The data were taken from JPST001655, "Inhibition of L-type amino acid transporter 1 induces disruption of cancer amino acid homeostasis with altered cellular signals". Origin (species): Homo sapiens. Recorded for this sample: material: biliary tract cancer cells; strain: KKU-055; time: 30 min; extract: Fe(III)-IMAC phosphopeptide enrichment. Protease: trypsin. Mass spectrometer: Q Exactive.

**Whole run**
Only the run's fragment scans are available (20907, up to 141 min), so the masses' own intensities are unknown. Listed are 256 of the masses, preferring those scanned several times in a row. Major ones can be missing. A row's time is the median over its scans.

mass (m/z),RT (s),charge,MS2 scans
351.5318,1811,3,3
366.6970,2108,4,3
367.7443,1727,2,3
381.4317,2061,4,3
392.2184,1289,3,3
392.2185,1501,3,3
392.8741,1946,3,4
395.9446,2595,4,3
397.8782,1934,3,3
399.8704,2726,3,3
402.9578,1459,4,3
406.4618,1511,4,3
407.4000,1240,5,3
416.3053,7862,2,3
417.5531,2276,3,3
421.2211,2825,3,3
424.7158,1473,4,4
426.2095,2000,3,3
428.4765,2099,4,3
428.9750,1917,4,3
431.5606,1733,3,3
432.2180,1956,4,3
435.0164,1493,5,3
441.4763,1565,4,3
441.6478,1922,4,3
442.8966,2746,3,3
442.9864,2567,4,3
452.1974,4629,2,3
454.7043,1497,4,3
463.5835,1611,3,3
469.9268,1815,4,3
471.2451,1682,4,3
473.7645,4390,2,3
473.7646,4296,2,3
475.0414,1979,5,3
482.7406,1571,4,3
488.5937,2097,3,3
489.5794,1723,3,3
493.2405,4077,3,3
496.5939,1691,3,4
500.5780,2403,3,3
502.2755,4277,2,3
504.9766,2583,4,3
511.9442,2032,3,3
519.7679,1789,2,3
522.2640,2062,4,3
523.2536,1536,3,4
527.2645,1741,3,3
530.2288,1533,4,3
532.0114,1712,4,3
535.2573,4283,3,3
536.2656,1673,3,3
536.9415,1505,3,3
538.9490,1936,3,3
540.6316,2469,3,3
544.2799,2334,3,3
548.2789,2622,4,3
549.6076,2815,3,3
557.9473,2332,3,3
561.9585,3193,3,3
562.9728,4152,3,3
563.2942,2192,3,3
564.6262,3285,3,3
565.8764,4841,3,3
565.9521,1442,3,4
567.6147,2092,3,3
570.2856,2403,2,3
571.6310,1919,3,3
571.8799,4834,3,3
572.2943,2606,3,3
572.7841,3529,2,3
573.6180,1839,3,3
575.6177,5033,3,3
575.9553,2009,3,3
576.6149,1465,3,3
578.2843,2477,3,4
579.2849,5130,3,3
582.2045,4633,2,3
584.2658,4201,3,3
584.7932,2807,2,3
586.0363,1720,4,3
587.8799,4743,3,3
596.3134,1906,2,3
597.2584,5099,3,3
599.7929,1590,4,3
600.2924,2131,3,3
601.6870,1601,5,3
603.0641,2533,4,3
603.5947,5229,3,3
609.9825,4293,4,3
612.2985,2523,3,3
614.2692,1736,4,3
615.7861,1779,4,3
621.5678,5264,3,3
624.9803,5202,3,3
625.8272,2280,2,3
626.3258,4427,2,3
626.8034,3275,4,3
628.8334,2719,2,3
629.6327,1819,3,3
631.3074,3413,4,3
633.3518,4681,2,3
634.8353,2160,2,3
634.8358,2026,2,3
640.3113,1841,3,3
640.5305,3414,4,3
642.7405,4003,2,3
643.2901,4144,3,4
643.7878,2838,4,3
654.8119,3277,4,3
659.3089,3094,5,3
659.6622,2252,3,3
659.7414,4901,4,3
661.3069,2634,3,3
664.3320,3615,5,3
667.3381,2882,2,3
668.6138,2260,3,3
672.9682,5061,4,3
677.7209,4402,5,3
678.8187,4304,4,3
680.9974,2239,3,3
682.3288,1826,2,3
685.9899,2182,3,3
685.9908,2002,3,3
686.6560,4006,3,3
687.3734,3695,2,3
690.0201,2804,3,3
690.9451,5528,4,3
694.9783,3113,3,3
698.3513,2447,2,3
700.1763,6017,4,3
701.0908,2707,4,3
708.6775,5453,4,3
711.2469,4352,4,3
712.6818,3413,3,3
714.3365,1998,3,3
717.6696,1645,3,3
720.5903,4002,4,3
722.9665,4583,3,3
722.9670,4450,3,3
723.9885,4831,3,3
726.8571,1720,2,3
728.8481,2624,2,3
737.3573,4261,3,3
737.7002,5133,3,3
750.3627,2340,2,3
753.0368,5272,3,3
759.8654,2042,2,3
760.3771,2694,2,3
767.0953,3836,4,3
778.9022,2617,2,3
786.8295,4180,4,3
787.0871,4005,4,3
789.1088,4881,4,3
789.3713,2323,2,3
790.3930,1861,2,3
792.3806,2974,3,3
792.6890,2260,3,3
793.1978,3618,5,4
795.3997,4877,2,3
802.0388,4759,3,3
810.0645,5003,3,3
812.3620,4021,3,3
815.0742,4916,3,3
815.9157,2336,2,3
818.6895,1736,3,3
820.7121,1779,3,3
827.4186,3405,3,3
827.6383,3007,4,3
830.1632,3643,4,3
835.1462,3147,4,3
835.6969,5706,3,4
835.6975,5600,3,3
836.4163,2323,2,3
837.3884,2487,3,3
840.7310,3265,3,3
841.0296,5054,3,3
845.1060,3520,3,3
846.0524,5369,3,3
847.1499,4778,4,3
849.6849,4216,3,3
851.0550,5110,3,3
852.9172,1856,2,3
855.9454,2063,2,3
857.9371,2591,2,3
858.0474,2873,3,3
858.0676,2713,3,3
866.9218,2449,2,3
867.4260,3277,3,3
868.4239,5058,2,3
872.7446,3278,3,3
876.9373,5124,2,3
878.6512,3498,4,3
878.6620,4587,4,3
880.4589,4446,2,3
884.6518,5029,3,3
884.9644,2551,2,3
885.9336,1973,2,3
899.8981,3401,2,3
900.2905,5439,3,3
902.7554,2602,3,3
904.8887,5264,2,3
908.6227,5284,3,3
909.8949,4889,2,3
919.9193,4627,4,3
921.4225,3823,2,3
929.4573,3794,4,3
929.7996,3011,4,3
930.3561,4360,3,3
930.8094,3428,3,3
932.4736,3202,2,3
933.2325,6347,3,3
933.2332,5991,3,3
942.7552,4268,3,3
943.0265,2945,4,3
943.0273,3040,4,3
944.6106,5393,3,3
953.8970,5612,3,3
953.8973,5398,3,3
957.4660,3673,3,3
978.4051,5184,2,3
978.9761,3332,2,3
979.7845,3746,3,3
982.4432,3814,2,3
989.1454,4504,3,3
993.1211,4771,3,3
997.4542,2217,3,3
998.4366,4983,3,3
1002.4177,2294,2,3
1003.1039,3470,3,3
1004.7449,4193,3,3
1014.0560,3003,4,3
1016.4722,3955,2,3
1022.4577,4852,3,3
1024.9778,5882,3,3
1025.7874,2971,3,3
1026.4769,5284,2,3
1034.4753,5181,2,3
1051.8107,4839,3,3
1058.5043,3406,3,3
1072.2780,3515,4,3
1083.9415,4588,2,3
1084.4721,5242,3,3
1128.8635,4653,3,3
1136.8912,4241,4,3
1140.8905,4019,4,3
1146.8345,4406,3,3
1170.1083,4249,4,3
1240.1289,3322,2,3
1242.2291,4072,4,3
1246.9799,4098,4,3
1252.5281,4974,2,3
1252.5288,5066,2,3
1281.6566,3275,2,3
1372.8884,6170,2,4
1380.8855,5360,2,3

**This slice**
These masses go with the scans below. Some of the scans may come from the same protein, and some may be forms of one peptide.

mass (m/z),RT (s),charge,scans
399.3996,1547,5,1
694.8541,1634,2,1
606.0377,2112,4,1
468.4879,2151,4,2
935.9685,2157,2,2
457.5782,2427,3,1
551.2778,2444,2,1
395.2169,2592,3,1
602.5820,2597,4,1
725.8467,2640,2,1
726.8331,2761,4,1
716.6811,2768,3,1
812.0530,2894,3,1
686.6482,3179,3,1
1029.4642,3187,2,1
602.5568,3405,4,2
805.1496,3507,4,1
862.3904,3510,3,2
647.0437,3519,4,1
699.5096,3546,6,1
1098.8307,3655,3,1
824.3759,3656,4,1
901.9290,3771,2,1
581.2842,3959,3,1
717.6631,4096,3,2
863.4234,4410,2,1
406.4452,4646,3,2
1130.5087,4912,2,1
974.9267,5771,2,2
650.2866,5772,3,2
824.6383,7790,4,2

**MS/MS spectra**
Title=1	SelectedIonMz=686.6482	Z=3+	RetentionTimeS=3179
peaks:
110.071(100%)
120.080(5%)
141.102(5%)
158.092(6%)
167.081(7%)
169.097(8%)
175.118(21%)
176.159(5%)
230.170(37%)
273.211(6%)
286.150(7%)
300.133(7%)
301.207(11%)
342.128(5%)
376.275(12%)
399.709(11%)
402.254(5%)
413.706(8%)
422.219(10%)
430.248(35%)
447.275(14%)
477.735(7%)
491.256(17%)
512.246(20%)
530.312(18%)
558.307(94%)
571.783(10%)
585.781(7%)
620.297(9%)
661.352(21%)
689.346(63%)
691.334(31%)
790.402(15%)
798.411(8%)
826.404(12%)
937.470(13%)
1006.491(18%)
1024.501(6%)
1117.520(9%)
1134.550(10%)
Putative peptide: [TMT6plex]-AEQMHQS[Phospho]FVAETSQR
Estimated confidence: confident
Other possibilities: -
Protein: Centromere protein F (CENPF, P49454)
Fragment ions: 175.118 = y_1 +R | 491.256 = y_4 +TSQ | 620.297 = y_5 +E | 691.334 = y_6 +A | 790.402 = y_7 +V | 937.470 = y_8 +F | 301.207 = b_1 +[TMT6plex]-A | 430.248 = b_2 +E | 558.307 = b_3 +Q | 689.346 = b_4 +M | 826.404 = b_5 +H | 413.706 = b_5++ | 477.735 = b_6++ +Q | 158.092 = y_1-NH3 | 286.150 = y_2-NH3 | 1006.491 = y_9-H3PO4 | 1134.550 = y_10-H3PO4 | 512.246 = b_7-H3PO4++ | 585.781 = b_8-H3PO4++ | 273.211 = a_1 | 402.254 = a_2 | 530.312 = a_3 | 661.352 = a_4 | 798.411 = a_5 | 110.071 = immonium H | 120.080 = immonium F | 230.170 = intact tag

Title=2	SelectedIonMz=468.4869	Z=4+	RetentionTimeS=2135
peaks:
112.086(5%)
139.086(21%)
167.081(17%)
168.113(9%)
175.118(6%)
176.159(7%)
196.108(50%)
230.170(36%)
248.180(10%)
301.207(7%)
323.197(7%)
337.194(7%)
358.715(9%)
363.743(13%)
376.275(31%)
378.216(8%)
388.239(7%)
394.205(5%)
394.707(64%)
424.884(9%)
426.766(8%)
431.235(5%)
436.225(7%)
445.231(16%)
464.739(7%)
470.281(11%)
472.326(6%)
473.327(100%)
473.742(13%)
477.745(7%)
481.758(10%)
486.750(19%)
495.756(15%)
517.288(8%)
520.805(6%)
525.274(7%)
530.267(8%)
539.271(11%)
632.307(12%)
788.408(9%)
Putative peptide: [TMT6plex]-RASEDTTSGS[Phospho]PPK[TMT6plex]
Estimated confidence: leaning
Other possibilities: [TMT6plex]-RASEDTT[Phospho]SGSPPK[TMT6plex] [doubtful]; [TMT6plex]-RASEDTTS[Phospho]GSPPK[TMT6plex] [doubtful]; [TMT6plex]-RASEDT[Phospho]TSGSPPK[TMT6plex] [doubtful]
Protein: Apoptosis inhibitor 5 (API5, Q9BZZ5)
Fragment ions for the leading candidate: 376.275 = y_1 +K[TMT6plex] | 473.327 = y_2 +P | 337.194 = b_4++ | 788.408 = b_5 +D | 394.707 = b_5++ | 445.231 = b_6++ +T | 495.756 = b_7++ +T | 539.271 = b_8++ +S | 436.225 = b_6-H2O++ | 486.750 = b_7-H2O++ | 530.267 = b_8-H2O++ | 112.086 = immonium R-NH3 | 230.170 = intact tag

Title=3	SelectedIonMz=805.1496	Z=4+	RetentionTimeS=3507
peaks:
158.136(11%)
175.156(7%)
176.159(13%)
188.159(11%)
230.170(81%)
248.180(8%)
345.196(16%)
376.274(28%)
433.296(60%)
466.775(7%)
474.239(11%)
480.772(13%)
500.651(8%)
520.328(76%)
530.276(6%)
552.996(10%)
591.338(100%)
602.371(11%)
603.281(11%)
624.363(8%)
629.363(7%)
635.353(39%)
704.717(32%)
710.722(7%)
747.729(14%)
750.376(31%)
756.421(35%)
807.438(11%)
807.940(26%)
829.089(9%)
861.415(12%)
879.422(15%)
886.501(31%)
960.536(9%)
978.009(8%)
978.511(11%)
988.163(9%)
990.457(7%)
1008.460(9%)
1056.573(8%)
Putative peptide: [TMT6plex]-DEEK[TMT6plex]PK[TMT6plex]IEDVGS[Phospho]DEEDDSGK[TMT6plex]
Estimated confidence: confident
Other possibilities: -
Protein: Heat shock protein HSP 90-beta (HSP90AB1, P08238) (or a close relative)
Fragment ions: 376.274 = y_1 +K[TMT6plex] | 433.296 = y_2 +G | 520.328 = y_3 +S | 635.353 = y_4 +D | 750.376 = y_5 +D | 879.422 = y_6 +E | 1008.460 = y_7 +E | 345.196 = b_1 +[TMT6plex]-D | 474.239 = b_2 +E | 603.281 = b_3 +E | 960.536 = b_4 +K[TMT6plex] | 480.772 = b_4++ | 552.996 = b_8+++ | 886.501 = b_9++ +D | 591.338 = b_9+++ | 624.363 = b_10+++ +V | 861.415 = y_6-H2O | 990.457 = y_7-H2O | 1056.573 = b_13-H3PO4++ | 230.170 = intact tag

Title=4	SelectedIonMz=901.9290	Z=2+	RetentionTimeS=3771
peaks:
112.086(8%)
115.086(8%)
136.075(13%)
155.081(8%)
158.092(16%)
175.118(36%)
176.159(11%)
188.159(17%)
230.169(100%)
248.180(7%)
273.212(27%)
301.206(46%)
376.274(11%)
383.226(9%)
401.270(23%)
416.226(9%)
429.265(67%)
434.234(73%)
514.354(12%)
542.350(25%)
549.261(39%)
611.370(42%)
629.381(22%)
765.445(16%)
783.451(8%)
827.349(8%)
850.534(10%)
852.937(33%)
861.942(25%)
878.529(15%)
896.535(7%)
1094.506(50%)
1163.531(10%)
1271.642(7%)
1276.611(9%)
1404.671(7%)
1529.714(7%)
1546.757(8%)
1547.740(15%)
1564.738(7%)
Putative peptide: [TMT6plex]-AQLS[Phospho]PGIYDDTSAR
Estimated confidence: confident
Other possibilities: -
Protein: Nuclear receptor corepressor 1 (NCOR1, O75376)
Fragment ions: 175.118 = y_1 +R | 434.234 = y_4 +TSA | 549.261 = y_5 +D | 827.349 = y_7 +YD | 1094.506 = y_10 +PGI | 301.206 = b_1 +[TMT6plex]-A | 429.265 = b_2 +Q | 542.350 = b_3 +L | 158.092 = y_1-NH3 | 416.226 = y_4-H2O | 1163.531 = y_11-H3PO4 | 1276.611 = y_12-H3PO4 | 1404.671 = y_13-H3PO4 | 611.370 = b_4-H3PO4 | 765.445 = b_6-H3PO4 | 878.529 = b_7-H3PO4 | 1271.642 = b_10-H3PO4 | 273.212 = a_1 | 401.270 = a_2 | 514.354 = a_3 | 852.937 = p-H3PO4++ | 155.081 = int(PG) | 112.086 = immonium R-NH3 | 136.075 = immonium Y | 230.169 = intact tag

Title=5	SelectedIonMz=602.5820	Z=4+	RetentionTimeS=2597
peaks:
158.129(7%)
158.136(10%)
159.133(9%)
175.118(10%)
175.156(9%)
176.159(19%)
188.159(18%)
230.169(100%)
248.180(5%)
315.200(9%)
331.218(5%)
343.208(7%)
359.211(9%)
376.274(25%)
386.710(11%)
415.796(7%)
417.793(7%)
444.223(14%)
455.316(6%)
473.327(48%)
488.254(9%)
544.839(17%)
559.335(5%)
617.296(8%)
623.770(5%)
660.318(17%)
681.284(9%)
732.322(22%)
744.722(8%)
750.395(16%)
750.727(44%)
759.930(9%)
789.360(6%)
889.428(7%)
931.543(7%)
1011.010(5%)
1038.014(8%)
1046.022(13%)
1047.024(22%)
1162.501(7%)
Putative peptide: [TMT6plex]-EEEDK[TMT6plex]DDEEK[TMT6plex]PK[TMT6plex]
Estimated confidence: confident
Other possibilities: -
Protein: Heat shock protein HSP 90-beta (HSP90AB1, P08238) (or a close relative)
Fragment ions: 376.274 = y_1 +K[TMT6plex] | 473.327 = y_2 +P | 415.796 = y_3++ +K[TMT6plex] | 544.839 = y_5++ +EE | 559.335 = y_8+++ +K[TMT6plex]DD | 359.211 = b_1 +[TMT6plex]-E | 488.254 = b_2 +E | 617.296 = b_3 +E | 732.322 = b_4 +D | 660.318 = b_7++ +K[TMT6plex]DD | 789.360 = b_9++ +EE | 455.316 = y_2-H2O | 331.218 = a_1 | 230.169 = intact tag

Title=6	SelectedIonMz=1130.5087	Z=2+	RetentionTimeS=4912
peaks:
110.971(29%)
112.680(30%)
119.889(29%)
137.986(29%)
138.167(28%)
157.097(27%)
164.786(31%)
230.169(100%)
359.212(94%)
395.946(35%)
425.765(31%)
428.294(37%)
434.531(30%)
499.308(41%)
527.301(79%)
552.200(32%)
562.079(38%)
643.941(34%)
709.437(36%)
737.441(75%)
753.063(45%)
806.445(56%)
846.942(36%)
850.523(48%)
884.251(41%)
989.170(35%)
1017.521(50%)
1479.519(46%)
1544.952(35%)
Putative peptide: [TMT6plex]-EPAPLLS[Phospho]AQYETLSDSDD
Estimated confidence: leaning
Other possibilities: [TMT6plex]-EPAPLLSAQYET[Phospho]LSDSDD [doubtful]; [TMT6plex]-EPAPLLSAQY[Phospho]ETLSDSDD [doubtful]
Protein: Nuclear receptor corepressor 1 (NCOR1, O75376)
Fragment ions for the leading candidate: 359.212 = b_1 +[TMT6plex]-E | 527.301 = b_3 +PA | 737.441 = b_5 +PL | 850.523 = b_6 +L | 1017.521 = b_7 +S[Phospho] | 499.308 = a_3 | 230.169 = intact tag

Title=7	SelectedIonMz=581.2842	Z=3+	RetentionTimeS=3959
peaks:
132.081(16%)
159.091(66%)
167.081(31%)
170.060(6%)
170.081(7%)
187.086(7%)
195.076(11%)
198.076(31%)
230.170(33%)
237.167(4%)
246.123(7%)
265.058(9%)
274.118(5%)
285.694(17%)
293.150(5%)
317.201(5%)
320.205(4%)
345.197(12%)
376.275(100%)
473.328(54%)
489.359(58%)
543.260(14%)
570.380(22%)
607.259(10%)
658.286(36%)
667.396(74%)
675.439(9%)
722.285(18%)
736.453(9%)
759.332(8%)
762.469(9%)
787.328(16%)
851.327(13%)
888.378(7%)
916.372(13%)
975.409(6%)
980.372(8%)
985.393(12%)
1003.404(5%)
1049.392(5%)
Putative peptide: [TMT6plex]-DM[Oxidation]DDEESWIK[TMT6plex]
Estimated confidence: confident
Other possibilities: -
Protein: Spectrin alpha chain, non-erythrocytic 1 (SPTAN1, Q13813)
Fragment ions: 376.275 = y_1 +K[TMT6plex] | 489.359 = y_2 +I | 675.439 = y_3 +W | 762.469 = y_4 +S | 345.197 = b_1 +[TMT6plex]-D | 607.259 = b_3 +M[Oxidation]D | 722.285 = b_4 +D | 851.327 = b_5 +E | 980.372 = b_6 +E | 543.260 = b_3-CH4SO | 658.286 = b_4-CH4SO | 787.328 = b_5-CH4SO | 916.372 = b_6-CH4SO | 1003.404 = b_7-CH4SO | 1049.392 = b_7-H2O | 317.201 = a_1 | 246.123 = int(SW-CO) | 274.118 = int(SW) | 159.091 = immonium W | 230.170 = intact tag

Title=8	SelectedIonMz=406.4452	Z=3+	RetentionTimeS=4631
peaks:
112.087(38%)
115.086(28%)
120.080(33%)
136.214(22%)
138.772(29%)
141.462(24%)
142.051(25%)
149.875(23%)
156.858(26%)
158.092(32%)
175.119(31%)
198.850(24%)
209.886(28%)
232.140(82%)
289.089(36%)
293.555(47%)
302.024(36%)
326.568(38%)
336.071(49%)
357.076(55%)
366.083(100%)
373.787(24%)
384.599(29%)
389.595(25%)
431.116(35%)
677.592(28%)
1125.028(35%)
Putative peptide: unidentified

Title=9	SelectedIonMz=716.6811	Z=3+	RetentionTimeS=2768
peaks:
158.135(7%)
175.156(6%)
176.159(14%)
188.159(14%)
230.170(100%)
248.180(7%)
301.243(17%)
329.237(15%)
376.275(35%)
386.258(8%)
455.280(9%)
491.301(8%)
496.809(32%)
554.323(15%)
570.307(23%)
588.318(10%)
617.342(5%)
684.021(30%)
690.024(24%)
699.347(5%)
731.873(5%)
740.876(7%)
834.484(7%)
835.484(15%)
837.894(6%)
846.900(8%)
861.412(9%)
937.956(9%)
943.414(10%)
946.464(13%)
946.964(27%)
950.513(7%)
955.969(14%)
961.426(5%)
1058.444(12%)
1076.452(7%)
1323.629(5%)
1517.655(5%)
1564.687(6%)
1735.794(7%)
Putative peptide: [TMT6plex]-VGS[Phospho]DEEDDSGK[TMT6plex]DK[TMT6plex]
Estimated confidence: confident
Other possibilities: -
Protein: Heat shock protein HSP 90-beta (HSP90AB1, P08238) (or a close relative)
Fragment ions: 376.275 = y_1 +K[TMT6plex] | 491.301 = y_2 +D | 496.809 = y_5++ +SGK[TMT6plex] | 554.323 = y_6++ +D | 740.876 = y_9++ +EED | 329.237 = b_1 +[TMT6plex]-V | 386.258 = b_2 +G | 731.873 = y_9-H2O++ | 861.412 = y_12-H3PO4++ | 455.280 = b_3-H3PO4 | 570.307 = b_4-H3PO4 | 699.347 = b_5-H3PO4 | 943.414 = b_7-H3PO4 | 1058.444 = b_8-H3PO4 | 837.894 = b_12-H3PO4++ | 301.243 = a_1 | 684.021 = p-H3PO4+++ | 617.342 = int(DSGK[TMT6plex]) | 230.170 = intact tag

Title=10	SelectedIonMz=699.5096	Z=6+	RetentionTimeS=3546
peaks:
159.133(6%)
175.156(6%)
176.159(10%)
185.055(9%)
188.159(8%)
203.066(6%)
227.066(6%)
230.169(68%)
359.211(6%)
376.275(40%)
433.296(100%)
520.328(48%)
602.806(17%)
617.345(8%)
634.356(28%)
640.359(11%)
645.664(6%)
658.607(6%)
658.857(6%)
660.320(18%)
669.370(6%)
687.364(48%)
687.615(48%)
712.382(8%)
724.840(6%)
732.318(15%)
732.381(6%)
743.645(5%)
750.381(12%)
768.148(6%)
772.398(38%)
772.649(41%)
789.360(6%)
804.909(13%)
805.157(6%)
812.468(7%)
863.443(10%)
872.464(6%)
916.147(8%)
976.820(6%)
Against scan 3, the neutral mass is about 974.44 Da heavier. The peaks in common include that scan's y_1, y_2, y_3 and y_5. Shifted by that mass, divided by the ion's charge: scan 3's b_9+++ to 916.147 (b_15+++ here).
Putative peptide: [TMT6plex]-EEEDK[TMT6plex]DDEEK[TMT6plex]PK[TMT6plex]IEDVGS[Phospho]DEEDDSGK[TMT6plex]
Estimated confidence: fairly confident
Other possibilities: -
Protein: Heat shock protein HSP 90-beta (HSP90AB1, P08238)
Fragment ions: 376.275 = y_1 +K[TMT6plex] | 433.296 = y_2 +G | 520.328 = y_3 +S | 750.381 = y_5 +DD | 359.211 = b_1 +[TMT6plex]-E | 732.318 = b_4 +EED | 602.806 = b_6++ +K[TMT6plex]D | 660.320 = b_7++ +D | 724.840 = b_8++ +E | 789.360 = b_9++ +E | 645.664 = b_10+++ +K[TMT6plex] | 916.147 = b_15+++ | 617.345 = y_4-H2O | 185.055 = int(DS-H2O) | 203.066 = int(DS) | 812.468 = int(PK[TMT6plex]IED) | 230.169 = intact tag

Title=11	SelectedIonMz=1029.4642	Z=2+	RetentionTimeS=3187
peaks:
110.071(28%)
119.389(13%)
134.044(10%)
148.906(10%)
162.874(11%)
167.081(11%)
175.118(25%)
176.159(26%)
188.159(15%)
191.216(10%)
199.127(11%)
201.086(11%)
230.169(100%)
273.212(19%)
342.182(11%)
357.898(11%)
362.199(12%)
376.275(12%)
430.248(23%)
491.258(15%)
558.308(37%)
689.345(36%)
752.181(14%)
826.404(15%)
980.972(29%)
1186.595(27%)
Same neutral mass as scan 1, in a different charge state and at about the same time. The peaks in common include that scan's b_2, b_3, b_4, b_5, y_1 and y_4.
Putative peptide: [TMT6plex]-AEQMHQS[Phospho]FVAETSQR
Estimated confidence: fairly confident
Other possibilities: -
Protein: Centromere protein F (CENPF, P49454)
Fragment ions: 175.118 = y_1 +R | 491.258 = y_4 +TSQ | 430.248 = b_2 +[TMT6plex]-AE | 558.308 = b_3 +Q | 689.345 = b_4 +M | 826.404 = b_5 +H | 273.212 = a_1 | 110.071 = immonium H | 230.169 = intact tag

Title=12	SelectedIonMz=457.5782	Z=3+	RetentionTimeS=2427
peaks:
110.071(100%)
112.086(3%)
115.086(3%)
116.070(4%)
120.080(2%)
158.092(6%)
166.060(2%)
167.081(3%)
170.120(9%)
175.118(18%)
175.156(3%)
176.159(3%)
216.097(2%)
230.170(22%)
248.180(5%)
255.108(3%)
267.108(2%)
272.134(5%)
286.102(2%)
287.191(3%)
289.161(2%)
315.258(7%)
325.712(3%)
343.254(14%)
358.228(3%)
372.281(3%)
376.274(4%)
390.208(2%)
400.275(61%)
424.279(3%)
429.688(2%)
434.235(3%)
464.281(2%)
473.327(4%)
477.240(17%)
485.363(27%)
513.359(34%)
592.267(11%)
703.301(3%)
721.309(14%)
Putative peptide: [TMT6plex]-LGIHEDSTNR
Estimated confidence: confident
Other possibilities: -
Protein: Heat shock protein HSP 90-beta (HSP90AB1, P08238)
Fragment ions: 175.118 = y_1 +R | 289.161 = y_2 +N | 390.208 = y_3 +T | 477.240 = y_4 +S | 592.267 = y_5 +D | 721.309 = y_6 +E | 429.688 = y_7++ +H | 343.254 = b_1 +[TMT6plex]-L | 400.275 = b_2 +G | 513.359 = b_3 +I | 325.712 = b_4++ +H | 158.092 = y_1-NH3 | 272.134 = y_2-NH3 | 703.301 = y_6-H2O | 315.258 = a_1 | 372.281 = a_2 | 485.363 = a_3 | 216.097 = int(TN) | 267.108 = int(HE) | 110.071 = immonium H | 112.086 = immonium R-NH3 | 230.170 = intact tag

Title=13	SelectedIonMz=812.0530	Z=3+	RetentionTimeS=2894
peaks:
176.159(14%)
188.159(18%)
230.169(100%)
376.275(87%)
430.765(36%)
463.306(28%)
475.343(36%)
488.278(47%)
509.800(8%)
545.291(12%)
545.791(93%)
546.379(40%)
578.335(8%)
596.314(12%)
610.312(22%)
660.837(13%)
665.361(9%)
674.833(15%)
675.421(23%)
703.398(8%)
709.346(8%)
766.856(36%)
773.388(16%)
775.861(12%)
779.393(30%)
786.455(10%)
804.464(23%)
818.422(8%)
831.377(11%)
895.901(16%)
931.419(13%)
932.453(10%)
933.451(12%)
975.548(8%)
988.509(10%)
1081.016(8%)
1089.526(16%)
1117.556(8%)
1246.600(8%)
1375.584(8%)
Putative peptide: [TMT6plex]-TK[TMT6plex]GDDDEES[Phospho]DEEAVK[TMT6plex]
Estimated confidence: confident
Other possibilities: -
Protein: U4/U6 small nuclear ribonucleoprotein Prp3 (PRPF3, O43395)
Fragment ions: 376.275 = y_1 +K[TMT6plex] | 475.343 = y_2 +V | 546.379 = y_3 +A | 675.421 = y_4 +E | 804.464 = y_5 +E | 430.765 = b_4++ | 975.548 = b_5 +D | 488.278 = b_5++ | 545.791 = b_6++ +D | 610.312 = b_7++ +E | 674.833 = b_8++ +E | 786.455 = y_5-H2O | 988.509 = y_7-H3PO4 | 1117.556 = y_8-H3PO4 | 1246.600 = y_9-H3PO4 | 709.346 = b_9-H3PO4++ | 766.856 = b_10-H3PO4++ | 831.377 = b_11-H3PO4++ | 895.901 = b_12-H3PO4++ | 931.419 = b_13-H3PO4++ | 779.393 = p-H3PO4+++ | 230.169 = intact tag

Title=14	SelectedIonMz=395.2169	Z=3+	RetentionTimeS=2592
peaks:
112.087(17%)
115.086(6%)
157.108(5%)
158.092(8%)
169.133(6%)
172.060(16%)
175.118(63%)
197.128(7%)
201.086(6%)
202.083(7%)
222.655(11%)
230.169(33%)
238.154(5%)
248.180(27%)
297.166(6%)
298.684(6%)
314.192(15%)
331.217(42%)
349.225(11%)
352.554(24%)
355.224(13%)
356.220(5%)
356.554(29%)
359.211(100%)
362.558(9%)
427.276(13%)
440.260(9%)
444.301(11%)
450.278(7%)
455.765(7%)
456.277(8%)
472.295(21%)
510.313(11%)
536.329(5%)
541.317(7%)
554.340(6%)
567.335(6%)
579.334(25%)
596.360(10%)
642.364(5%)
Putative peptide: [TMT6plex]-ELST[Phospho]LRR
Estimated confidence: tentative
Other possibilities: [TMT6plex]-ELS[Phospho]TLRR [tentative]
Protein: Spectrin alpha chain, non-erythrocytic 1 (SPTAN1, Q13813)
Fragment ions for the leading candidate: 175.118 = y_1 +R | 331.217 = y_2 +R | 444.301 = y_3 +L | 222.655 = y_3++ | 359.211 = b_1 +[TMT6plex]-E | 472.295 = b_2 +L | 157.108 = y_1-H2O | 158.092 = y_1-NH3 | 314.192 = y_2-NH3 | 427.276 = y_3-NH3 | 541.317 = b_3-H2O | 642.364 = b_4-H3PO4 | 456.277 = b_6-H3PO4++ | 362.558 = p-H3PO4+++ | 112.087 = immonium R-NH3 | 230.169 = intact tag

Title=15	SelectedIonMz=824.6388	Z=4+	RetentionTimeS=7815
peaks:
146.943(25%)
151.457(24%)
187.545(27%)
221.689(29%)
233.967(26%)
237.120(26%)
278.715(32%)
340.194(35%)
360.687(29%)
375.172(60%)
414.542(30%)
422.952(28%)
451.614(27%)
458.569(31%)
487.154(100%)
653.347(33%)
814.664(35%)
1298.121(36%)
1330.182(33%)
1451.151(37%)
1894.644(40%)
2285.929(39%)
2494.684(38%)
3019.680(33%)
Putative peptide: no reliable match

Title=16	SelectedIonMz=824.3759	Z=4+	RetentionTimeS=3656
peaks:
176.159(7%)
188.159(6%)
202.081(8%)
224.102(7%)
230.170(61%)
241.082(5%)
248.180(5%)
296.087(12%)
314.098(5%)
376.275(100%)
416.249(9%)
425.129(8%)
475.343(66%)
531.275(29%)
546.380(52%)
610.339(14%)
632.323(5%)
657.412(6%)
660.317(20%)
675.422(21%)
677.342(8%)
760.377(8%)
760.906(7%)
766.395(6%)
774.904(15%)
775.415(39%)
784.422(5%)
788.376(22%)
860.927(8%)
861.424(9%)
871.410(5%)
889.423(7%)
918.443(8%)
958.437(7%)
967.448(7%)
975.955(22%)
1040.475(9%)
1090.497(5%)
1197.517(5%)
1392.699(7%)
Against scan 13, this peptide measures about 860.34 Da heavier. Shared peaks include scan 13's y_1, y_2, y_3 and y_4. Shifted by that mass, divided by the ion's charge: that scan's b_4++ to 860.927 (b_11++ here), b_5++ to 918.443 (b_12++ here), b_6++ to 975.955 (b_13++ here), b_7++ to 1040.475 (b_14++ here).
Putative peptide: [TMT6plex]-WDEQTSNTK[TMT6plex]GDDDEES[Phospho]DEEAVK[TMT6plex]
Estimated confidence: confident
Other possibilities: -
Protein: U4/U6 small nuclear ribonucleoprotein Prp3 (PRPF3, O43395)
Fragment ions: 376.275 = y_1 +K[TMT6plex] | 475.343 = y_2 +V | 546.380 = y_3 +A | 675.422 = y_4 +E | 416.249 = b_1 +[TMT6plex]-W | 531.275 = b_2 +D | 660.317 = b_3 +E | 788.376 = b_4 +Q | 889.423 = b_5 +T | 1090.497 = b_7 +SN | 774.904 = b_9++ +TK[TMT6plex] | 860.927 = b_11++ +GD | 918.443 = b_12++ +D | 975.955 = b_13++ +D | 1040.475 = b_14++ +E | 657.412 = y_4-H2O | 1197.517 = y_8-H2O | 871.410 = b_5-H2O | 958.437 = b_6-H2O | 766.395 = b_9-NH3++ | 967.448 = b_13-NH3++ | 632.323 = a_3 | 760.377 = a_4 | 861.424 = a_5 | 202.081 = int(SN) | 230.170 = intact tag

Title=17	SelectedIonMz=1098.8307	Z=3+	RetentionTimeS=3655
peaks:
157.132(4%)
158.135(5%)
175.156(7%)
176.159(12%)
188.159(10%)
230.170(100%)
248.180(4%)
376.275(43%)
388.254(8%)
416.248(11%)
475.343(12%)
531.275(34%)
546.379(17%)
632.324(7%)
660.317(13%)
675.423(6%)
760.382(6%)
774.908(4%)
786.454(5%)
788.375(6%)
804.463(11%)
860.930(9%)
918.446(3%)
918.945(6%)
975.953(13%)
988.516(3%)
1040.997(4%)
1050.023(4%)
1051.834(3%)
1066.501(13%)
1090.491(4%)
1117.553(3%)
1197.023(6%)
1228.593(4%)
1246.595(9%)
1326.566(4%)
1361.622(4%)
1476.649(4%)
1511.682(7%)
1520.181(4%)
The same neutral mass as scan 16, at another charge and at about the same time. Recurring here: that scan's b_9++, b_11++, b_12++, b_13++, y_1, y_2, y_3 and y_4.
Putative peptide: [TMT6plex]-WDEQTSNTK[TMT6plex]GDDDEES[Phospho]DEEAVK[TMT6plex]
Estimated confidence: confident
Other possibilities: -
Protein: U4/U6 small nuclear ribonucleoprotein Prp3 (PRPF3, O43395)
Fragment ions: 376.275 = y_1 +K[TMT6plex] | 475.343 = y_2 +V | 546.379 = y_3 +A | 675.423 = y_4 +E | 804.463 = y_5 +E | 416.248 = b_1 +[TMT6plex]-W | 531.275 = b_2 +D | 660.317 = b_3 +E | 788.375 = b_4 +Q | 1090.491 = b_7 +TSN | 774.908 = b_9++ +TK[TMT6plex] | 860.930 = b_11++ +GD | 918.446 = b_12++ +D | 975.953 = b_13++ +D | 786.454 = y_5-H2O | 988.516 = y_7-H3PO4 | 1117.553 = y_8-H3PO4 | 1246.595 = y_9-H3PO4 | 1326.566 = y_9-H2O | 1361.622 = y_10-H3PO4 | 1476.649 = y_11-H3PO4 | 1197.023 = b_17-H3PO4++ | 388.254 = a_1 | 632.324 = a_3 | 760.382 = a_4 | 230.170 = intact tag | 918.945 = b_12++ 13C

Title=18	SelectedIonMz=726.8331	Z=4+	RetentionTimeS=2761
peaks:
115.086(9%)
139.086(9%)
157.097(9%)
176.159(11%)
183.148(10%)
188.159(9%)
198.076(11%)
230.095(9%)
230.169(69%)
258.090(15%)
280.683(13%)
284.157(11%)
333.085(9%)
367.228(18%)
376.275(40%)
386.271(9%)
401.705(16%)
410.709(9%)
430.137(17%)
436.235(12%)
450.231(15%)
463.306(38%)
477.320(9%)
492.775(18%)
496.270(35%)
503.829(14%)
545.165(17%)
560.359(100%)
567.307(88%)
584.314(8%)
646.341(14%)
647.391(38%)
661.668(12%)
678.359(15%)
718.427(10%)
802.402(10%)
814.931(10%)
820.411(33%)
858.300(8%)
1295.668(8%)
Putative peptide: [TMT6plex]-HEAPSS[Phospho]PISGQPC[Carbamidomethyl]GDDQNASPSK[TMT6plex]
Estimated confidence: leaning
Other possibilities: [TMT6plex]-HEAPS[Phospho]SPISGQPC[Carbamidomethyl]GDDQNASPSK[TMT6plex] [doubtful]
Protein: Nuclear receptor corepressor 1 (NCOR1, O75376)
Fragment ions for the leading candidate: 376.275 = y_1 +K[TMT6plex] | 463.306 = y_2 +S | 560.359 = y_3 +P | 280.683 = y_3++ | 647.391 = y_4 +S | 718.427 = y_5 +A | 367.228 = b_1 +[TMT6plex]-H | 496.270 = b_2 +E | 567.307 = b_3 +A | 284.157 = b_3++ | 820.411 = b_6-H3PO4 | 410.709 = b_6-H3PO4++ | 230.095 = int(PC[Carbamidomethyl]-CO) | 258.090 = int(PC[Carbamidomethyl]) | 333.085 = int(C[Carbamidomethyl]GD) | 430.137 = int(PC[Carbamidomethyl]GD) | 545.165 = int(PC[Carbamidomethyl]GDD) | 230.169 = intact tag

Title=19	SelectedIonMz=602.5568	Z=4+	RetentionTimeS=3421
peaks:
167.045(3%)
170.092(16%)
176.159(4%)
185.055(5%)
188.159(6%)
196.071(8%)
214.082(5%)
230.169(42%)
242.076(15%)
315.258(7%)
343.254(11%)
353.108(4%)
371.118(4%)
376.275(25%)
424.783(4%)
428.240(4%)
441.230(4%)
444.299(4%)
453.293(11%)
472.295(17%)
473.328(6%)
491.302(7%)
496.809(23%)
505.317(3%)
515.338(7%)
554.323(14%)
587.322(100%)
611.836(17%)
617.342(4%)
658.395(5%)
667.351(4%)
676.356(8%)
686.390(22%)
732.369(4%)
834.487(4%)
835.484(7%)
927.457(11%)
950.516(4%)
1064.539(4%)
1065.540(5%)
Relative to scan 9, the neutral mass is about 259.18 Da heavier. Recurring here: that scan's y_1, y_2, y_5++ and y_6++.
Putative peptide: [TMT6plex]-IEDVGS[Dehydrated]DEEDDSGK[TMT6plex]DK[TMT6plex]
Estimated confidence: leaning
Other possibilities: [TMT6plex]-IEDVGSD[Dehydrated]EEDDSGK[TMT6plex]DK[TMT6plex] [doubtful]
Protein: Heat shock protein HSP 90-beta (HSP90AB1, P08238) (or a close relative)
Fragment ions for the leading candidate: 376.275 = y_1 +K[TMT6plex] | 491.302 = y_2 +D | 424.783 = y_3++ +K[TMT6plex] | 453.293 = y_4++ +G | 496.809 = y_5++ +S | 554.323 = y_6++ +D | 611.836 = y_7++ +D | 676.356 = y_8++ +E | 343.254 = b_1 +[TMT6plex]-I | 472.295 = b_2 +E | 587.322 = b_3 +D | 686.390 = b_4 +V | 927.457 = b_7 +GS[Dehydrated]D | 667.351 = y_8-H2O++ | 732.369 = y_9-NH3++ | 315.258 = a_1 | 444.299 = a_2 | 658.395 = a_4 | 167.045 = int(S[Dehydrated]D-H2O) | 185.055 = int(S[Dehydrated]D) | 242.076 = int(GS[Dehydrated]D) | 371.118 = int(GS[Dehydrated]DE) | 617.342 = int(DSGK[TMT6plex]) | 230.169 = intact tag

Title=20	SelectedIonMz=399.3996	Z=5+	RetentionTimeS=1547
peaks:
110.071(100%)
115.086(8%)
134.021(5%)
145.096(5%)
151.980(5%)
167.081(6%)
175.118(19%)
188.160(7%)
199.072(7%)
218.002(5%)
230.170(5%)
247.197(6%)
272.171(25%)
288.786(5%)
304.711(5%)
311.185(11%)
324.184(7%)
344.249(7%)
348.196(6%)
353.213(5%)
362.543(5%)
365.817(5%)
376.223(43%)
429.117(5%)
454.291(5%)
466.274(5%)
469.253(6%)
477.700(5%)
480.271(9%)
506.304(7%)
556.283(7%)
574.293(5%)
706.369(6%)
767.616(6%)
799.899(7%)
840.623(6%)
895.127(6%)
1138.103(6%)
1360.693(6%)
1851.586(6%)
Putative peptide: [TMT6plex]-RHLDAHTAAHSQS[Phospho]PR
Estimated confidence: leaning
Other possibilities: [TMT6plex]-RHLDAHT[Phospho]AAHSQSPR [doubtful]; [TMT6plex]-RHLDAHTAAHS[Phospho]QSPR [doubtful]
Protein: Isoform 8 of SUN domain-containing protein 1 (SUN1, O94901-9)
Fragment ions for the leading candidate: 175.118 = y_1 +R | 272.171 = y_2 +P | 376.223 = b_4++ | 480.271 = b_6++ +AH | 469.253 = y_4-H3PO4 | 556.283 = y_5-H3PO4 | 506.304 = b_2-NH3 | 110.071 = immonium H | 230.170 = intact tag

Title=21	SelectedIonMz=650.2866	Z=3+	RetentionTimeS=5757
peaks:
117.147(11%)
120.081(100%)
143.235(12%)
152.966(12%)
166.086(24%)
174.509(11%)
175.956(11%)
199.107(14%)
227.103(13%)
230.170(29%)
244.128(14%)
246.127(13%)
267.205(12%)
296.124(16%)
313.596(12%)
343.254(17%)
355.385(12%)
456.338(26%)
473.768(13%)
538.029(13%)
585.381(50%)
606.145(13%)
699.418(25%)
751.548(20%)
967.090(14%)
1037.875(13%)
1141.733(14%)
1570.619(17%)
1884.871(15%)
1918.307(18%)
Putative peptide: [TMT6plex]-ILENSEDSS[Phospho]PEC[Carbamidomethyl]LF
Estimated confidence: tentative
Other possibilities: [TMT6plex]-ILENSEDS[Phospho]SPEC[Carbamidomethyl]LF [doubtful]; [TMT6plex]-ILENS[Phospho]EDSSPEC[Carbamidomethyl]LF [doubtful]
Protein: Lymphoid-specific helicase (HELLS, Q9NRZ9)
Fragment ions for the leading candidate: 166.086 = y_1 +F | 343.254 = b_1 +[TMT6plex]-I | 456.338 = b_2 +L | 585.381 = b_3 +E | 699.418 = b_4 +N | 199.107 = int(PE-CO) | 227.103 = int(PE) | 120.081 = immonium F | 230.170 = intact tag

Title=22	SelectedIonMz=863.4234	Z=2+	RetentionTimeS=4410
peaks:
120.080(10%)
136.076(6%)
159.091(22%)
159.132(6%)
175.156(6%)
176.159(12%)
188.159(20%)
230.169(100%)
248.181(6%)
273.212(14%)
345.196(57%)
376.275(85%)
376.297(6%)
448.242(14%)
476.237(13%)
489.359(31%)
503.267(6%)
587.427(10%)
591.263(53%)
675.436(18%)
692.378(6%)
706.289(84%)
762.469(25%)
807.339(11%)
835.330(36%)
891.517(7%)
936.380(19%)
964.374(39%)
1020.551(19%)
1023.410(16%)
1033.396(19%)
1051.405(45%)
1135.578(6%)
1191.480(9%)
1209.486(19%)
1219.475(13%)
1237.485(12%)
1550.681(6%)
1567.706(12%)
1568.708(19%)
Relative to scan 7, the neutral mass is about 16.00 Da lighter. The peaks in common include scan 7's b_1, y_1, y_2, y_3 and y_4. Shifted by that mass: scan 7's b_3 to 591.263, b_4 to 706.289, b_5 to 835.330, b_6 to 964.374.
Putative peptide: [TMT6plex]-DMDDEESWIK[TMT6plex]
Estimated confidence: confident
Other possibilities: -
Protein: Spectrin alpha chain, non-erythrocytic 1 (SPTAN1, Q13813)
Fragment ions: 376.275 = y_1 +K[TMT6plex] | 489.359 = y_2 +I | 675.436 = y_3 +W | 762.469 = y_4 +S | 891.517 = y_5 +E | 1020.551 = y_6 +E | 1135.578 = y_7 +D | 345.196 = b_1 +[TMT6plex]-D | 476.237 = b_2 +M | 591.263 = b_3 +D | 706.289 = b_4 +D | 835.330 = b_5 +E | 964.374 = b_6 +E | 1051.405 = b_7 +S | 1237.485 = b_8 +W | 1033.396 = b_7-H2O | 1219.475 = b_8-H2O | 448.242 = a_2 | 807.339 = a_5 | 936.380 = a_6 | 1023.410 = a_7 | 1209.486 = a_8 | 159.091 = immonium W | 230.169 = intact tag

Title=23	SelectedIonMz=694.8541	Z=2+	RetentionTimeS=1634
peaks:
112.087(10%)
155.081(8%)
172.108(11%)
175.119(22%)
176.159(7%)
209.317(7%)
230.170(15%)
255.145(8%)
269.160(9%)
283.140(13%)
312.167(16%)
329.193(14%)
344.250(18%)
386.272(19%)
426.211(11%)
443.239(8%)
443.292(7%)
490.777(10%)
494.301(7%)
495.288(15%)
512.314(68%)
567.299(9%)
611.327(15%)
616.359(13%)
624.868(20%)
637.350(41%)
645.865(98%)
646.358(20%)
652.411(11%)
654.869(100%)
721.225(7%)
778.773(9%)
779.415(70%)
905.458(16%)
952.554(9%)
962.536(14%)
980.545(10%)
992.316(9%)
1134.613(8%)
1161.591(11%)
Putative peptide: [TMT6plex]-RGS[Phospho]PAPANPGR
Estimated confidence: confident
Other possibilities: -
Protein: Isoform 2 of Ribosomal protein S6 kinase alpha-4 (RPS6KA4, O75676-2) (or a close relative)
Fragment ions: 175.119 = y_1 +R | 329.193 = y_3 +PG | 443.239 = y_4 +N | 611.327 = y_6 +PA | 779.415 = y_8 +PA | 386.272 = b_1 +[TMT6plex]-R | 443.292 = b_2 +G | 312.167 = y_3-NH3 | 426.211 = y_4-NH3 | 905.458 = y_10-H3PO4 | 512.314 = b_3-H3PO4 | 962.536 = b_8-H3PO4 | 645.865 = p-H3PO4++ | 155.081 = int(PG) | 283.140 = int(PAN) | 112.087 = immonium R-NH3 | 230.170 = intact tag

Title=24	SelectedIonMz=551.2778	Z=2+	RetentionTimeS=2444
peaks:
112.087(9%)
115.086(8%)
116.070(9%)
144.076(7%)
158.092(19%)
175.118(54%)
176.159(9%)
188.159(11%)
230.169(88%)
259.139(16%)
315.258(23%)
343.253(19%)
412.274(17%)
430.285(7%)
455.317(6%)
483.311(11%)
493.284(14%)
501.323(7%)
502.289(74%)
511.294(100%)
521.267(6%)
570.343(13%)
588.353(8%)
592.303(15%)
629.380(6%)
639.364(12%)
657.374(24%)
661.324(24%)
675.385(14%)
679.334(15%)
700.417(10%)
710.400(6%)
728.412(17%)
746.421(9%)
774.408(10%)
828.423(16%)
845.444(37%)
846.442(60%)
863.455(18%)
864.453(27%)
Putative peptide: [TMT6plex]-IS[Phospho]ASSATR
Estimated confidence: tentative
Other possibilities: [TMT6plex]-ISASS[Phospho]ATR [doubtful]; [TMT6plex]-ISASSAT[Phospho]R [doubtful]; [TMT6plex]-ISAS[Phospho]SATR [doubtful]
Protein: Paxillin (PXN, P49023)
Fragment ions for the leading candidate: 175.118 = y_1 +R | 521.267 = y_5 | 592.303 = y_6 +A | 343.253 = b_1 +[TMT6plex]-I | 158.092 = y_1-NH3 | 259.139 = y_2-NH3 | 661.324 = y_7-H3PO4 | 412.274 = b_2-H3PO4 | 483.311 = b_3-H3PO4 | 570.343 = b_4-H3PO4 | 657.374 = b_5-H3PO4 | 728.412 = b_6-H3PO4 | 315.258 = a_1 | 502.289 = p-H3PO4++ | 112.087 = immonium R-NH3 | 230.169 = intact tag

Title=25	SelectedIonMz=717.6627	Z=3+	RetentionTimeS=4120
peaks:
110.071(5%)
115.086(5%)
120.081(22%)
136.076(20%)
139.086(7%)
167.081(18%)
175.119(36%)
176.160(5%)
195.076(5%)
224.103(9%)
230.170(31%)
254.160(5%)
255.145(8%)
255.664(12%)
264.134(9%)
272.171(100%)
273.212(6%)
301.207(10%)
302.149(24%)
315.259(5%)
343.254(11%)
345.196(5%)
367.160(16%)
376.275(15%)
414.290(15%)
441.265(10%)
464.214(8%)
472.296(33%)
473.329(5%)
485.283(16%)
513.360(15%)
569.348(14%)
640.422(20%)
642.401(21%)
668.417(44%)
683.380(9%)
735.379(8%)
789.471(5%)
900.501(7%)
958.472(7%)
Putative peptide: [TMT6plex]-LEPVYS[Phospho]PPGS[Phospho]PPPGDPR
Estimated confidence: confident
Other possibilities: -
Protein: Isoform 2 of Ribosomal protein S6 kinase alpha-4 (RPS6KA4, O75676-2) (or a close relative)
Fragment ions: 175.119 = y_1 +R | 272.171 = y_2 +P | 735.379 = y_7 | 343.254 = b_1 +[TMT6plex]-L | 472.296 = b_2 +E | 569.348 = b_3 +P | 668.417 = b_4 +V | 254.160 = y_2-H2O | 255.145 = y_2-NH3 | 958.472 = y_10-H3PO4 | 900.501 = b_6-H3PO4 | 315.259 = a_1 | 640.422 = a_4 | 367.160 = int(PPGD) | 464.214 = int(PPPGD) | 136.076 = immonium Y | 230.170 = intact tag

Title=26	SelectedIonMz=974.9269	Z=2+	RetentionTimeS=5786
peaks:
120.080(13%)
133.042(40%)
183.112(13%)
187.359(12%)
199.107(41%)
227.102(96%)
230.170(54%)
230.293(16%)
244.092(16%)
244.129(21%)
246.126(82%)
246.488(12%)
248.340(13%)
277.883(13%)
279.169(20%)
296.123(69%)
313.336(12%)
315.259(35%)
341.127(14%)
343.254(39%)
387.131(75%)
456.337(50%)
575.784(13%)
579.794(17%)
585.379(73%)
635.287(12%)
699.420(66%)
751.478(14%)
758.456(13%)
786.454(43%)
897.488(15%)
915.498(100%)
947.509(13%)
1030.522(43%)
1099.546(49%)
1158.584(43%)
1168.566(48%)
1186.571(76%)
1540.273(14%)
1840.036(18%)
Putative peptide: [TMT6plex]-ILENSEDSS[Phospho]PEC[Carbamidomethyl]LF
Estimated confidence: leaning
Other possibilities: [TMT6plex]-ILENSEDS[Phospho]SPEC[Carbamidomethyl]LF [doubtful]
Protein: Lymphoid-specific helicase (HELLS, Q9NRZ9)
Fragment ions for the leading candidate: 279.169 = y_2 +LF | 343.254 = b_1 +[TMT6plex]-I | 456.337 = b_2 +L | 585.379 = b_3 +E | 699.420 = b_4 +N | 786.454 = b_5 +S | 915.498 = b_6 +E | 1030.522 = b_7 +D | 897.488 = b_6-H2O | 1099.546 = b_8-H2O | 1186.571 = b_9-H3PO4 | 315.259 = a_1 | 758.456 = a_5 | 199.107 = int(PE-CO) | 227.102 = int(PE) | 244.092 = int(EN) | 387.131 = int(PEC[Carbamidomethyl]) | 120.080 = immonium F | 133.042 = immonium C(cam) | 230.170 = intact tag

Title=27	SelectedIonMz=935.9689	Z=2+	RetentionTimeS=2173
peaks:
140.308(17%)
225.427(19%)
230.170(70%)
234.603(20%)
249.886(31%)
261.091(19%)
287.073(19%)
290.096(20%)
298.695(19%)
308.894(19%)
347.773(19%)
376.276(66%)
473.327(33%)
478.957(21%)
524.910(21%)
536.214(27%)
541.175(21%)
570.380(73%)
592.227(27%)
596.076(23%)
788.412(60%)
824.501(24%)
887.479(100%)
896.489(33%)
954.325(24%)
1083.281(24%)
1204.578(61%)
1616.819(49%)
Putative peptide: [TMT6plex]-RASEDTTSGS[Phospho]PPK[TMT6plex]
Estimated confidence: tentative
Other possibilities: [TMT6plex]-RASEDTTS[Phospho]GSPPK[TMT6plex] [doubtful]; [TMT6plex]-RASEDTT[Phospho]SGSPPK[TMT6plex] [doubtful]; [TMT6plex]-RASEDT[Phospho]TSGSPPK[TMT6plex] [doubtful]
Protein: Apoptosis inhibitor 5 (API5, Q9BZZ5)
Fragment ions for the leading candidate: 376.276 = y_1 +K[TMT6plex] | 473.327 = y_2 +P | 570.380 = y_3 +P | 788.412 = b_5 | 230.170 = intact tag

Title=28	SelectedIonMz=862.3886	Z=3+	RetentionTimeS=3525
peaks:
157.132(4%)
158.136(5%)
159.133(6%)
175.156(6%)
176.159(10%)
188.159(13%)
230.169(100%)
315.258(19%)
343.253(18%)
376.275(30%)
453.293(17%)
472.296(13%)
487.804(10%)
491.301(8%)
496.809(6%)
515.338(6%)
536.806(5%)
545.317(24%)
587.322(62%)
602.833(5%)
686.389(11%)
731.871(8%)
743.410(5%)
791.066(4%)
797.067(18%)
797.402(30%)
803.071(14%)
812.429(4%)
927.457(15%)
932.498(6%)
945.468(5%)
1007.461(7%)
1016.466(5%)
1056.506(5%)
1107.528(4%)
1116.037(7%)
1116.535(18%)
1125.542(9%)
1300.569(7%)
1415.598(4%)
Putative peptide: [TMT6plex]-IEDVGS[Phospho]DEEDDS[Phospho]GK[TMT6plex]DK[TMT6plex]
Estimated confidence: confident
Other possibilities: -
Protein: Heat shock protein HSP 90-beta (HSP90AB1, P08238) (or a close relative)
Fragment ions: 376.275 = y_1 +K[TMT6plex] | 491.301 = y_2 +D | 453.293 = y_4++ +GK[TMT6plex] | 343.253 = b_1 +[TMT6plex]-I | 472.296 = b_2 +E | 587.322 = b_3 +D | 686.389 = b_4 +V | 743.410 = b_5 +G | 487.804 = y_5-H3PO4++ | 545.317 = y_6-H3PO4++ | 602.833 = y_7-H3PO4++ | 731.871 = y_9-H3PO4++ | 812.429 = b_6-H3PO4 | 927.457 = b_7-H3PO4 | 1056.506 = b_8-H3PO4 | 1300.569 = b_10-H3PO4 | 1415.598 = b_11-H3PO4 | 315.258 = a_1 | 230.169 = intact tag

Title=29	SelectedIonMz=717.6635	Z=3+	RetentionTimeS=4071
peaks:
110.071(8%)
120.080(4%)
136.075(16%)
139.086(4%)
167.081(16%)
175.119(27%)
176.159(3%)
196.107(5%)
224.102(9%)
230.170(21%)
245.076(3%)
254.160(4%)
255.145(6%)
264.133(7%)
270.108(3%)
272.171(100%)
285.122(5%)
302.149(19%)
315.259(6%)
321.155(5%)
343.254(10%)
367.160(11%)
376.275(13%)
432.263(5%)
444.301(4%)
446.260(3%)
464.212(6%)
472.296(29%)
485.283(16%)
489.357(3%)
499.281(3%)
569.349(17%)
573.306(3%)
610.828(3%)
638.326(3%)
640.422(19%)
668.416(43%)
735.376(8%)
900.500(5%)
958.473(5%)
The same precursor as scan 25. Recurring here: that scan's b_1, b_2, b_3, b_4, y_1, y_2 and y_7.
Putative peptide: [TMT6plex]-LEPVYS[Phospho]PPGS[Phospho]PPPGDPR
Estimated confidence: confident
Other possibilities: -
Protein: Isoform 2 of Ribosomal protein S6 kinase alpha-4 (RPS6KA4, O75676-2) (or a close relative)
Fragment ions: 175.119 = y_1 +R | 272.171 = y_2 +P | 638.326 = y_6 | 735.376 = y_7 +P | 343.254 = b_1 +[TMT6plex]-L | 472.296 = b_2 +E | 569.349 = b_3 +P | 668.416 = b_4 +V | 254.160 = y_2-H2O | 255.145 = y_2-NH3 | 958.473 = y_10-H3PO4 | 900.500 = b_6-H3PO4 | 315.259 = a_1 | 444.301 = a_2 | 640.422 = a_4 | 270.108 = int(PGD) | 367.160 = int(PPGD) | 464.212 = int(PPPGD) | 136.075 = immonium Y | 230.170 = intact tag

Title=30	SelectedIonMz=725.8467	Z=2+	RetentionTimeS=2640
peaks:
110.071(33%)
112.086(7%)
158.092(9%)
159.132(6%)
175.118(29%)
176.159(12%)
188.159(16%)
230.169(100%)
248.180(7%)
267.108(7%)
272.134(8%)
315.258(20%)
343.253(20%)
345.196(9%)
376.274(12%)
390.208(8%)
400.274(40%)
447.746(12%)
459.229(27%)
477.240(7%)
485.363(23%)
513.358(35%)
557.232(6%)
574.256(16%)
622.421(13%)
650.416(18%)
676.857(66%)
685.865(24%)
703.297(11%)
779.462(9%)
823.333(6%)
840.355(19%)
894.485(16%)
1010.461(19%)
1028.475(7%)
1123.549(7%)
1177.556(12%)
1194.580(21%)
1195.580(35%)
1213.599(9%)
Against scan 12, this peptide measures about 79.97 Da heavier. The peaks in common include scan 12's b_1, b_2, b_3, y_1 and y_3.
Putative peptide: [TMT6plex]-LGIHEDS[Phospho]TNR
Estimated confidence: fairly confident
Other possibilities: -
Protein: Heat shock protein HSP 90-beta (HSP90AB1, P08238)
Fragment ions: 175.118 = y_1 +R | 390.208 = y_3 +TN | 343.253 = b_1 +[TMT6plex]-L | 400.274 = b_2 +G | 513.358 = b_3 +I | 650.416 = b_4 +H | 779.462 = b_5 +E | 894.485 = b_6 +D | 447.746 = b_6++ | 158.092 = y_1-NH3 | 272.134 = y_2-NH3 | 459.229 = y_4-H3PO4 | 574.256 = y_5-H3PO4 | 703.297 = y_6-H3PO4 | 840.355 = y_7-H3PO4 | 1010.461 = y_9-H3PO4 | 315.258 = a_1 | 485.363 = a_3 | 622.421 = a_4 | 676.857 = p-H3PO4++ | 267.108 = int(HE) | 110.071 = immonium H | 112.086 = immonium R-NH3 | 230.169 = intact tag

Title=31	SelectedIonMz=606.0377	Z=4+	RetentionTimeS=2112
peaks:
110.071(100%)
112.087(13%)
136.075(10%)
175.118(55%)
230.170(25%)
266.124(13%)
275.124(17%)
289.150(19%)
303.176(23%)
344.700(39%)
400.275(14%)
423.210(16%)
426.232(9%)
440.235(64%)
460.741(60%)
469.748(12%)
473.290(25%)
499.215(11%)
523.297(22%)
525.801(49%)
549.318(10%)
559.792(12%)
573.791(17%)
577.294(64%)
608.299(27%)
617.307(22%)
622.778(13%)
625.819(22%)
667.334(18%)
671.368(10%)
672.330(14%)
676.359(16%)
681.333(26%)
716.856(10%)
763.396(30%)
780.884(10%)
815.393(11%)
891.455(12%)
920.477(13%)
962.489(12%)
Putative peptide: [TMT6plex]-TSNRYS[Phospho]PESQAQSVHHQR
Estimated confidence: confident
Other possibilities: -
Protein: Nuclear receptor corepressor 1 (NCOR1, O75376)
Fragment ions: 175.118 = y_1 +R | 303.176 = y_2 +Q | 440.235 = y_3 +H | 577.294 = y_4 +H | 289.150 = y_4++ | 676.359 = y_5 +V | 763.396 = y_6 +S | 891.455 = y_7 +Q | 962.489 = y_8 +A | 344.700 = b_4++ | 426.232 = b_5++ +Y | 622.778 = b_8++ +S[Phospho]PE | 423.210 = y_3-NH3 | 671.368 = b_4-NH3 | 920.477 = b_6-H3PO4 | 460.741 = b_6-H3PO4++ | 573.791 = b_8-H3PO4++ | 617.307 = b_9-H3PO4++ | 681.333 = b_10-H3PO4++ | 716.856 = b_11-H3PO4++ | 780.884 = b_12-H3PO4++ | 266.124 = int(HQ) | 275.124 = int(HH) | 110.071 = immonium H | 112.087 = immonium R-NH3 | 136.075 = immonium Y | 230.170 = intact tag

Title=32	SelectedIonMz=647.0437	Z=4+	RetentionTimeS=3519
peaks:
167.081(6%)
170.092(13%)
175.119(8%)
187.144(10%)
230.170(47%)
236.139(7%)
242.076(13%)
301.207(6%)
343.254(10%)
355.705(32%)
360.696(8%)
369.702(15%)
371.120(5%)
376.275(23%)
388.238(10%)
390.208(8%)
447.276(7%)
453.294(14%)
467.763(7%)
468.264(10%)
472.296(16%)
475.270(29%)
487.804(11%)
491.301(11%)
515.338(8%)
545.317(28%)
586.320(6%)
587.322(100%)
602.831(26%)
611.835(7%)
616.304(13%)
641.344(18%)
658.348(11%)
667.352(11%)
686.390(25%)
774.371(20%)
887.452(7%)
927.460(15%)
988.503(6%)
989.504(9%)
The same neutral mass as scan 28, at another charge and at about the same time. Recurring here: that scan's b_1, b_2, b_3, b_4, y_1, y_2 and y_4++.
Putative peptide: [TMT6plex]-IEDVGS[Phospho]DEEDDS[Phospho]GK[TMT6plex]DK[TMT6plex]
Estimated confidence: confident
Other possibilities: -
Protein: Heat shock protein HSP 90-beta (HSP90AB1, P08238) (or a close relative)
Fragment ions: 376.275 = y_1 +K[TMT6plex] | 491.301 = y_2 +D | 453.294 = y_4++ +GK[TMT6plex] | 343.254 = b_1 +[TMT6plex]-I | 472.296 = b_2 +E | 587.322 = b_3 +D | 686.390 = b_4 +V | 487.804 = y_5-H3PO4++ | 545.317 = y_6-H3PO4++ | 602.831 = y_7-H3PO4++ | 667.352 = y_8-H3PO4++ | 927.460 = b_7-H3PO4 | 230.170 = intact tag

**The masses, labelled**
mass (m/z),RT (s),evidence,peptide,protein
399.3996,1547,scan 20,[TMT6plex]-RHLDAHTAAHSQS[Phospho]PR (site uncertain),SUN1
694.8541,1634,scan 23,[TMT6plex]-RGS[Phospho]PAPANPGR,RPS6KA4 (or a close relative)
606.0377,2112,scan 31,[TMT6plex]-TSNRYS[Phospho]PESQAQSVHHQR,NCOR1
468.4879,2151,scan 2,[TMT6plex]-RASEDTTSGS[Phospho]PPK[TMT6plex] (site uncertain),API5
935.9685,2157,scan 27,[TMT6plex]-RASEDTTSGS[Phospho]PPK[TMT6plex] (site uncertain),API5
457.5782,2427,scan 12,[TMT6plex]-LGIHEDSTNR,HSP90AB1
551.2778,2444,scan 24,[TMT6plex]-IS[Phospho]ASSATR (site uncertain),PXN
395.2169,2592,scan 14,[TMT6plex]-ELST[Phospho]LRR (site uncertain),SPTAN1
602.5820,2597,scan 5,[TMT6plex]-EEEDK[TMT6plex]DDEEK[TMT6plex]PK[TMT6plex],HSP90AB1 (or a close relative)
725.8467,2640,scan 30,[TMT6plex]-LGIHEDS[Phospho]TNR,HSP90AB1
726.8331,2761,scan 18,[TMT6plex]-HEAPSS[Phospho]PISGQPC[Carbamidomethyl]GDDQNASPSK[TMT6plex] (site uncertain),NCOR1
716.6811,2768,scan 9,[TMT6plex]-VGS[Phospho]DEEDDSGK[TMT6plex]DK[TMT6plex],HSP90AB1 (or a close relative)
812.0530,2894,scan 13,[TMT6plex]-TK[TMT6plex]GDDDEES[Phospho]DEEAVK[TMT6plex],PRPF3
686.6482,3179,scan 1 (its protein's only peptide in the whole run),[TMT6plex]-AEQMHQS[Phospho]FVAETSQR,CENPF (rests on one peptide)
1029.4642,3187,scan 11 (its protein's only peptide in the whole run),[TMT6plex]-AEQMHQS[Phospho]FVAETSQR,CENPF (rests on one peptide)
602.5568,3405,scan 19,[TMT6plex]-IEDVGS[Dehydrated]DEEDDSGK[TMT6plex]DK[TMT6plex] (site uncertain),HSP90AB1 (or a close relative)
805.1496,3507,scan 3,[TMT6plex]-DEEK[TMT6plex]PK[TMT6plex]IEDVGS[Phospho]DEEDDSGK[TMT6plex],HSP90AB1 (or a close relative)
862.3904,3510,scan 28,[TMT6plex]-IEDVGS[Phospho]DEEDDS[Phospho]GK[TMT6plex]DK[TMT6plex],HSP90AB1 (or a close relative)
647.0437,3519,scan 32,[TMT6plex]-IEDVGS[Phospho]DEEDDS[Phospho]GK[TMT6plex]DK[TMT6plex],HSP90AB1 (or a close relative)
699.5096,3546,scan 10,[TMT6plex]-EEEDK[TMT6plex]DDEEK[TMT6plex]PK[TMT6plex]IEDVGS[Phospho]DEEDDSGK[TMT6plex],HSP90AB1
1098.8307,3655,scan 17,[TMT6plex]-WDEQTSNTK[TMT6plex]GDDDEES[Phospho]DEEAVK[TMT6plex],PRPF3
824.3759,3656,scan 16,[TMT6plex]-WDEQTSNTK[TMT6plex]GDDDEES[Phospho]DEEAVK[TMT6plex],PRPF3
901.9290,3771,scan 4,[TMT6plex]-AQLS[Phospho]PGIYDDTSAR,NCOR1
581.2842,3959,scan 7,[TMT6plex]-DM[Oxidation]DDEESWIK[TMT6plex],SPTAN1
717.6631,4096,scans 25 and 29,[TMT6plex]-LEPVYS[Phospho]PPGS[Phospho]PPPGDPR,RPS6KA4 (or a close relative)
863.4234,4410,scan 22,[TMT6plex]-DMDDEESWIK[TMT6plex],SPTAN1
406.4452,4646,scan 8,not assigned,-
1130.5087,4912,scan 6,[TMT6plex]-EPAPLLS[Phospho]AQYETLSDSDD (site uncertain),NCOR1
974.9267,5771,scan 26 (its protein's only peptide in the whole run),[TMT6plex]-ILENSEDSS[Phospho]PEC[Carbamidomethyl]LF (site uncertain),HELLS (rests on one peptide)
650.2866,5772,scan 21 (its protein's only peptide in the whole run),[TMT6plex]-ILENSEDSS[Phospho]PEC[Carbamidomethyl]LF (site uncertain),HELLS (rests on one peptide)
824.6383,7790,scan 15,not assigned,-

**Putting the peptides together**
- Scans 3, 5, 9, 10, 12, 19, 28, 30 and 32: 6 peptides of Heat shock protein HSP 90-beta (HSP90AB1, P08238). These scans cover residues 238-265 and 439-448 of its 724 residues. 4 of the peptides could also come from a close relative.
- Scans 4, 6, 18 and 31: 4 peptides of Nuclear receptor corepressor 1 (NCOR1, O75376). These scans cover residues 153-175, 1469-1482, 2097-2114 and 2423-2440 of its 2440 residues.
- Scans 7, 14 and 22: 2 peptides of Spectrin alpha chain, non-erythrocytic 1 (SPTAN1, Q13813). These scans cover residues 31-37 and 1772-1781 of its 2472 residues.
- Scans 13, 16 and 17: 2 peptides of U4/U6 small nuclear ribonucleoprotein Prp3 (PRPF3, O43395). These scans cover residues 604-625 of its 683 residues.
- Scans 23, 25 and 29: 2 peptides of Isoform 2 of Ribosomal protein S6 kinase alpha-4 (RPS6KA4, O75676-2). These scans cover residues 338-354 and 737-747 of its 766 residues. Each could also come from a close relative.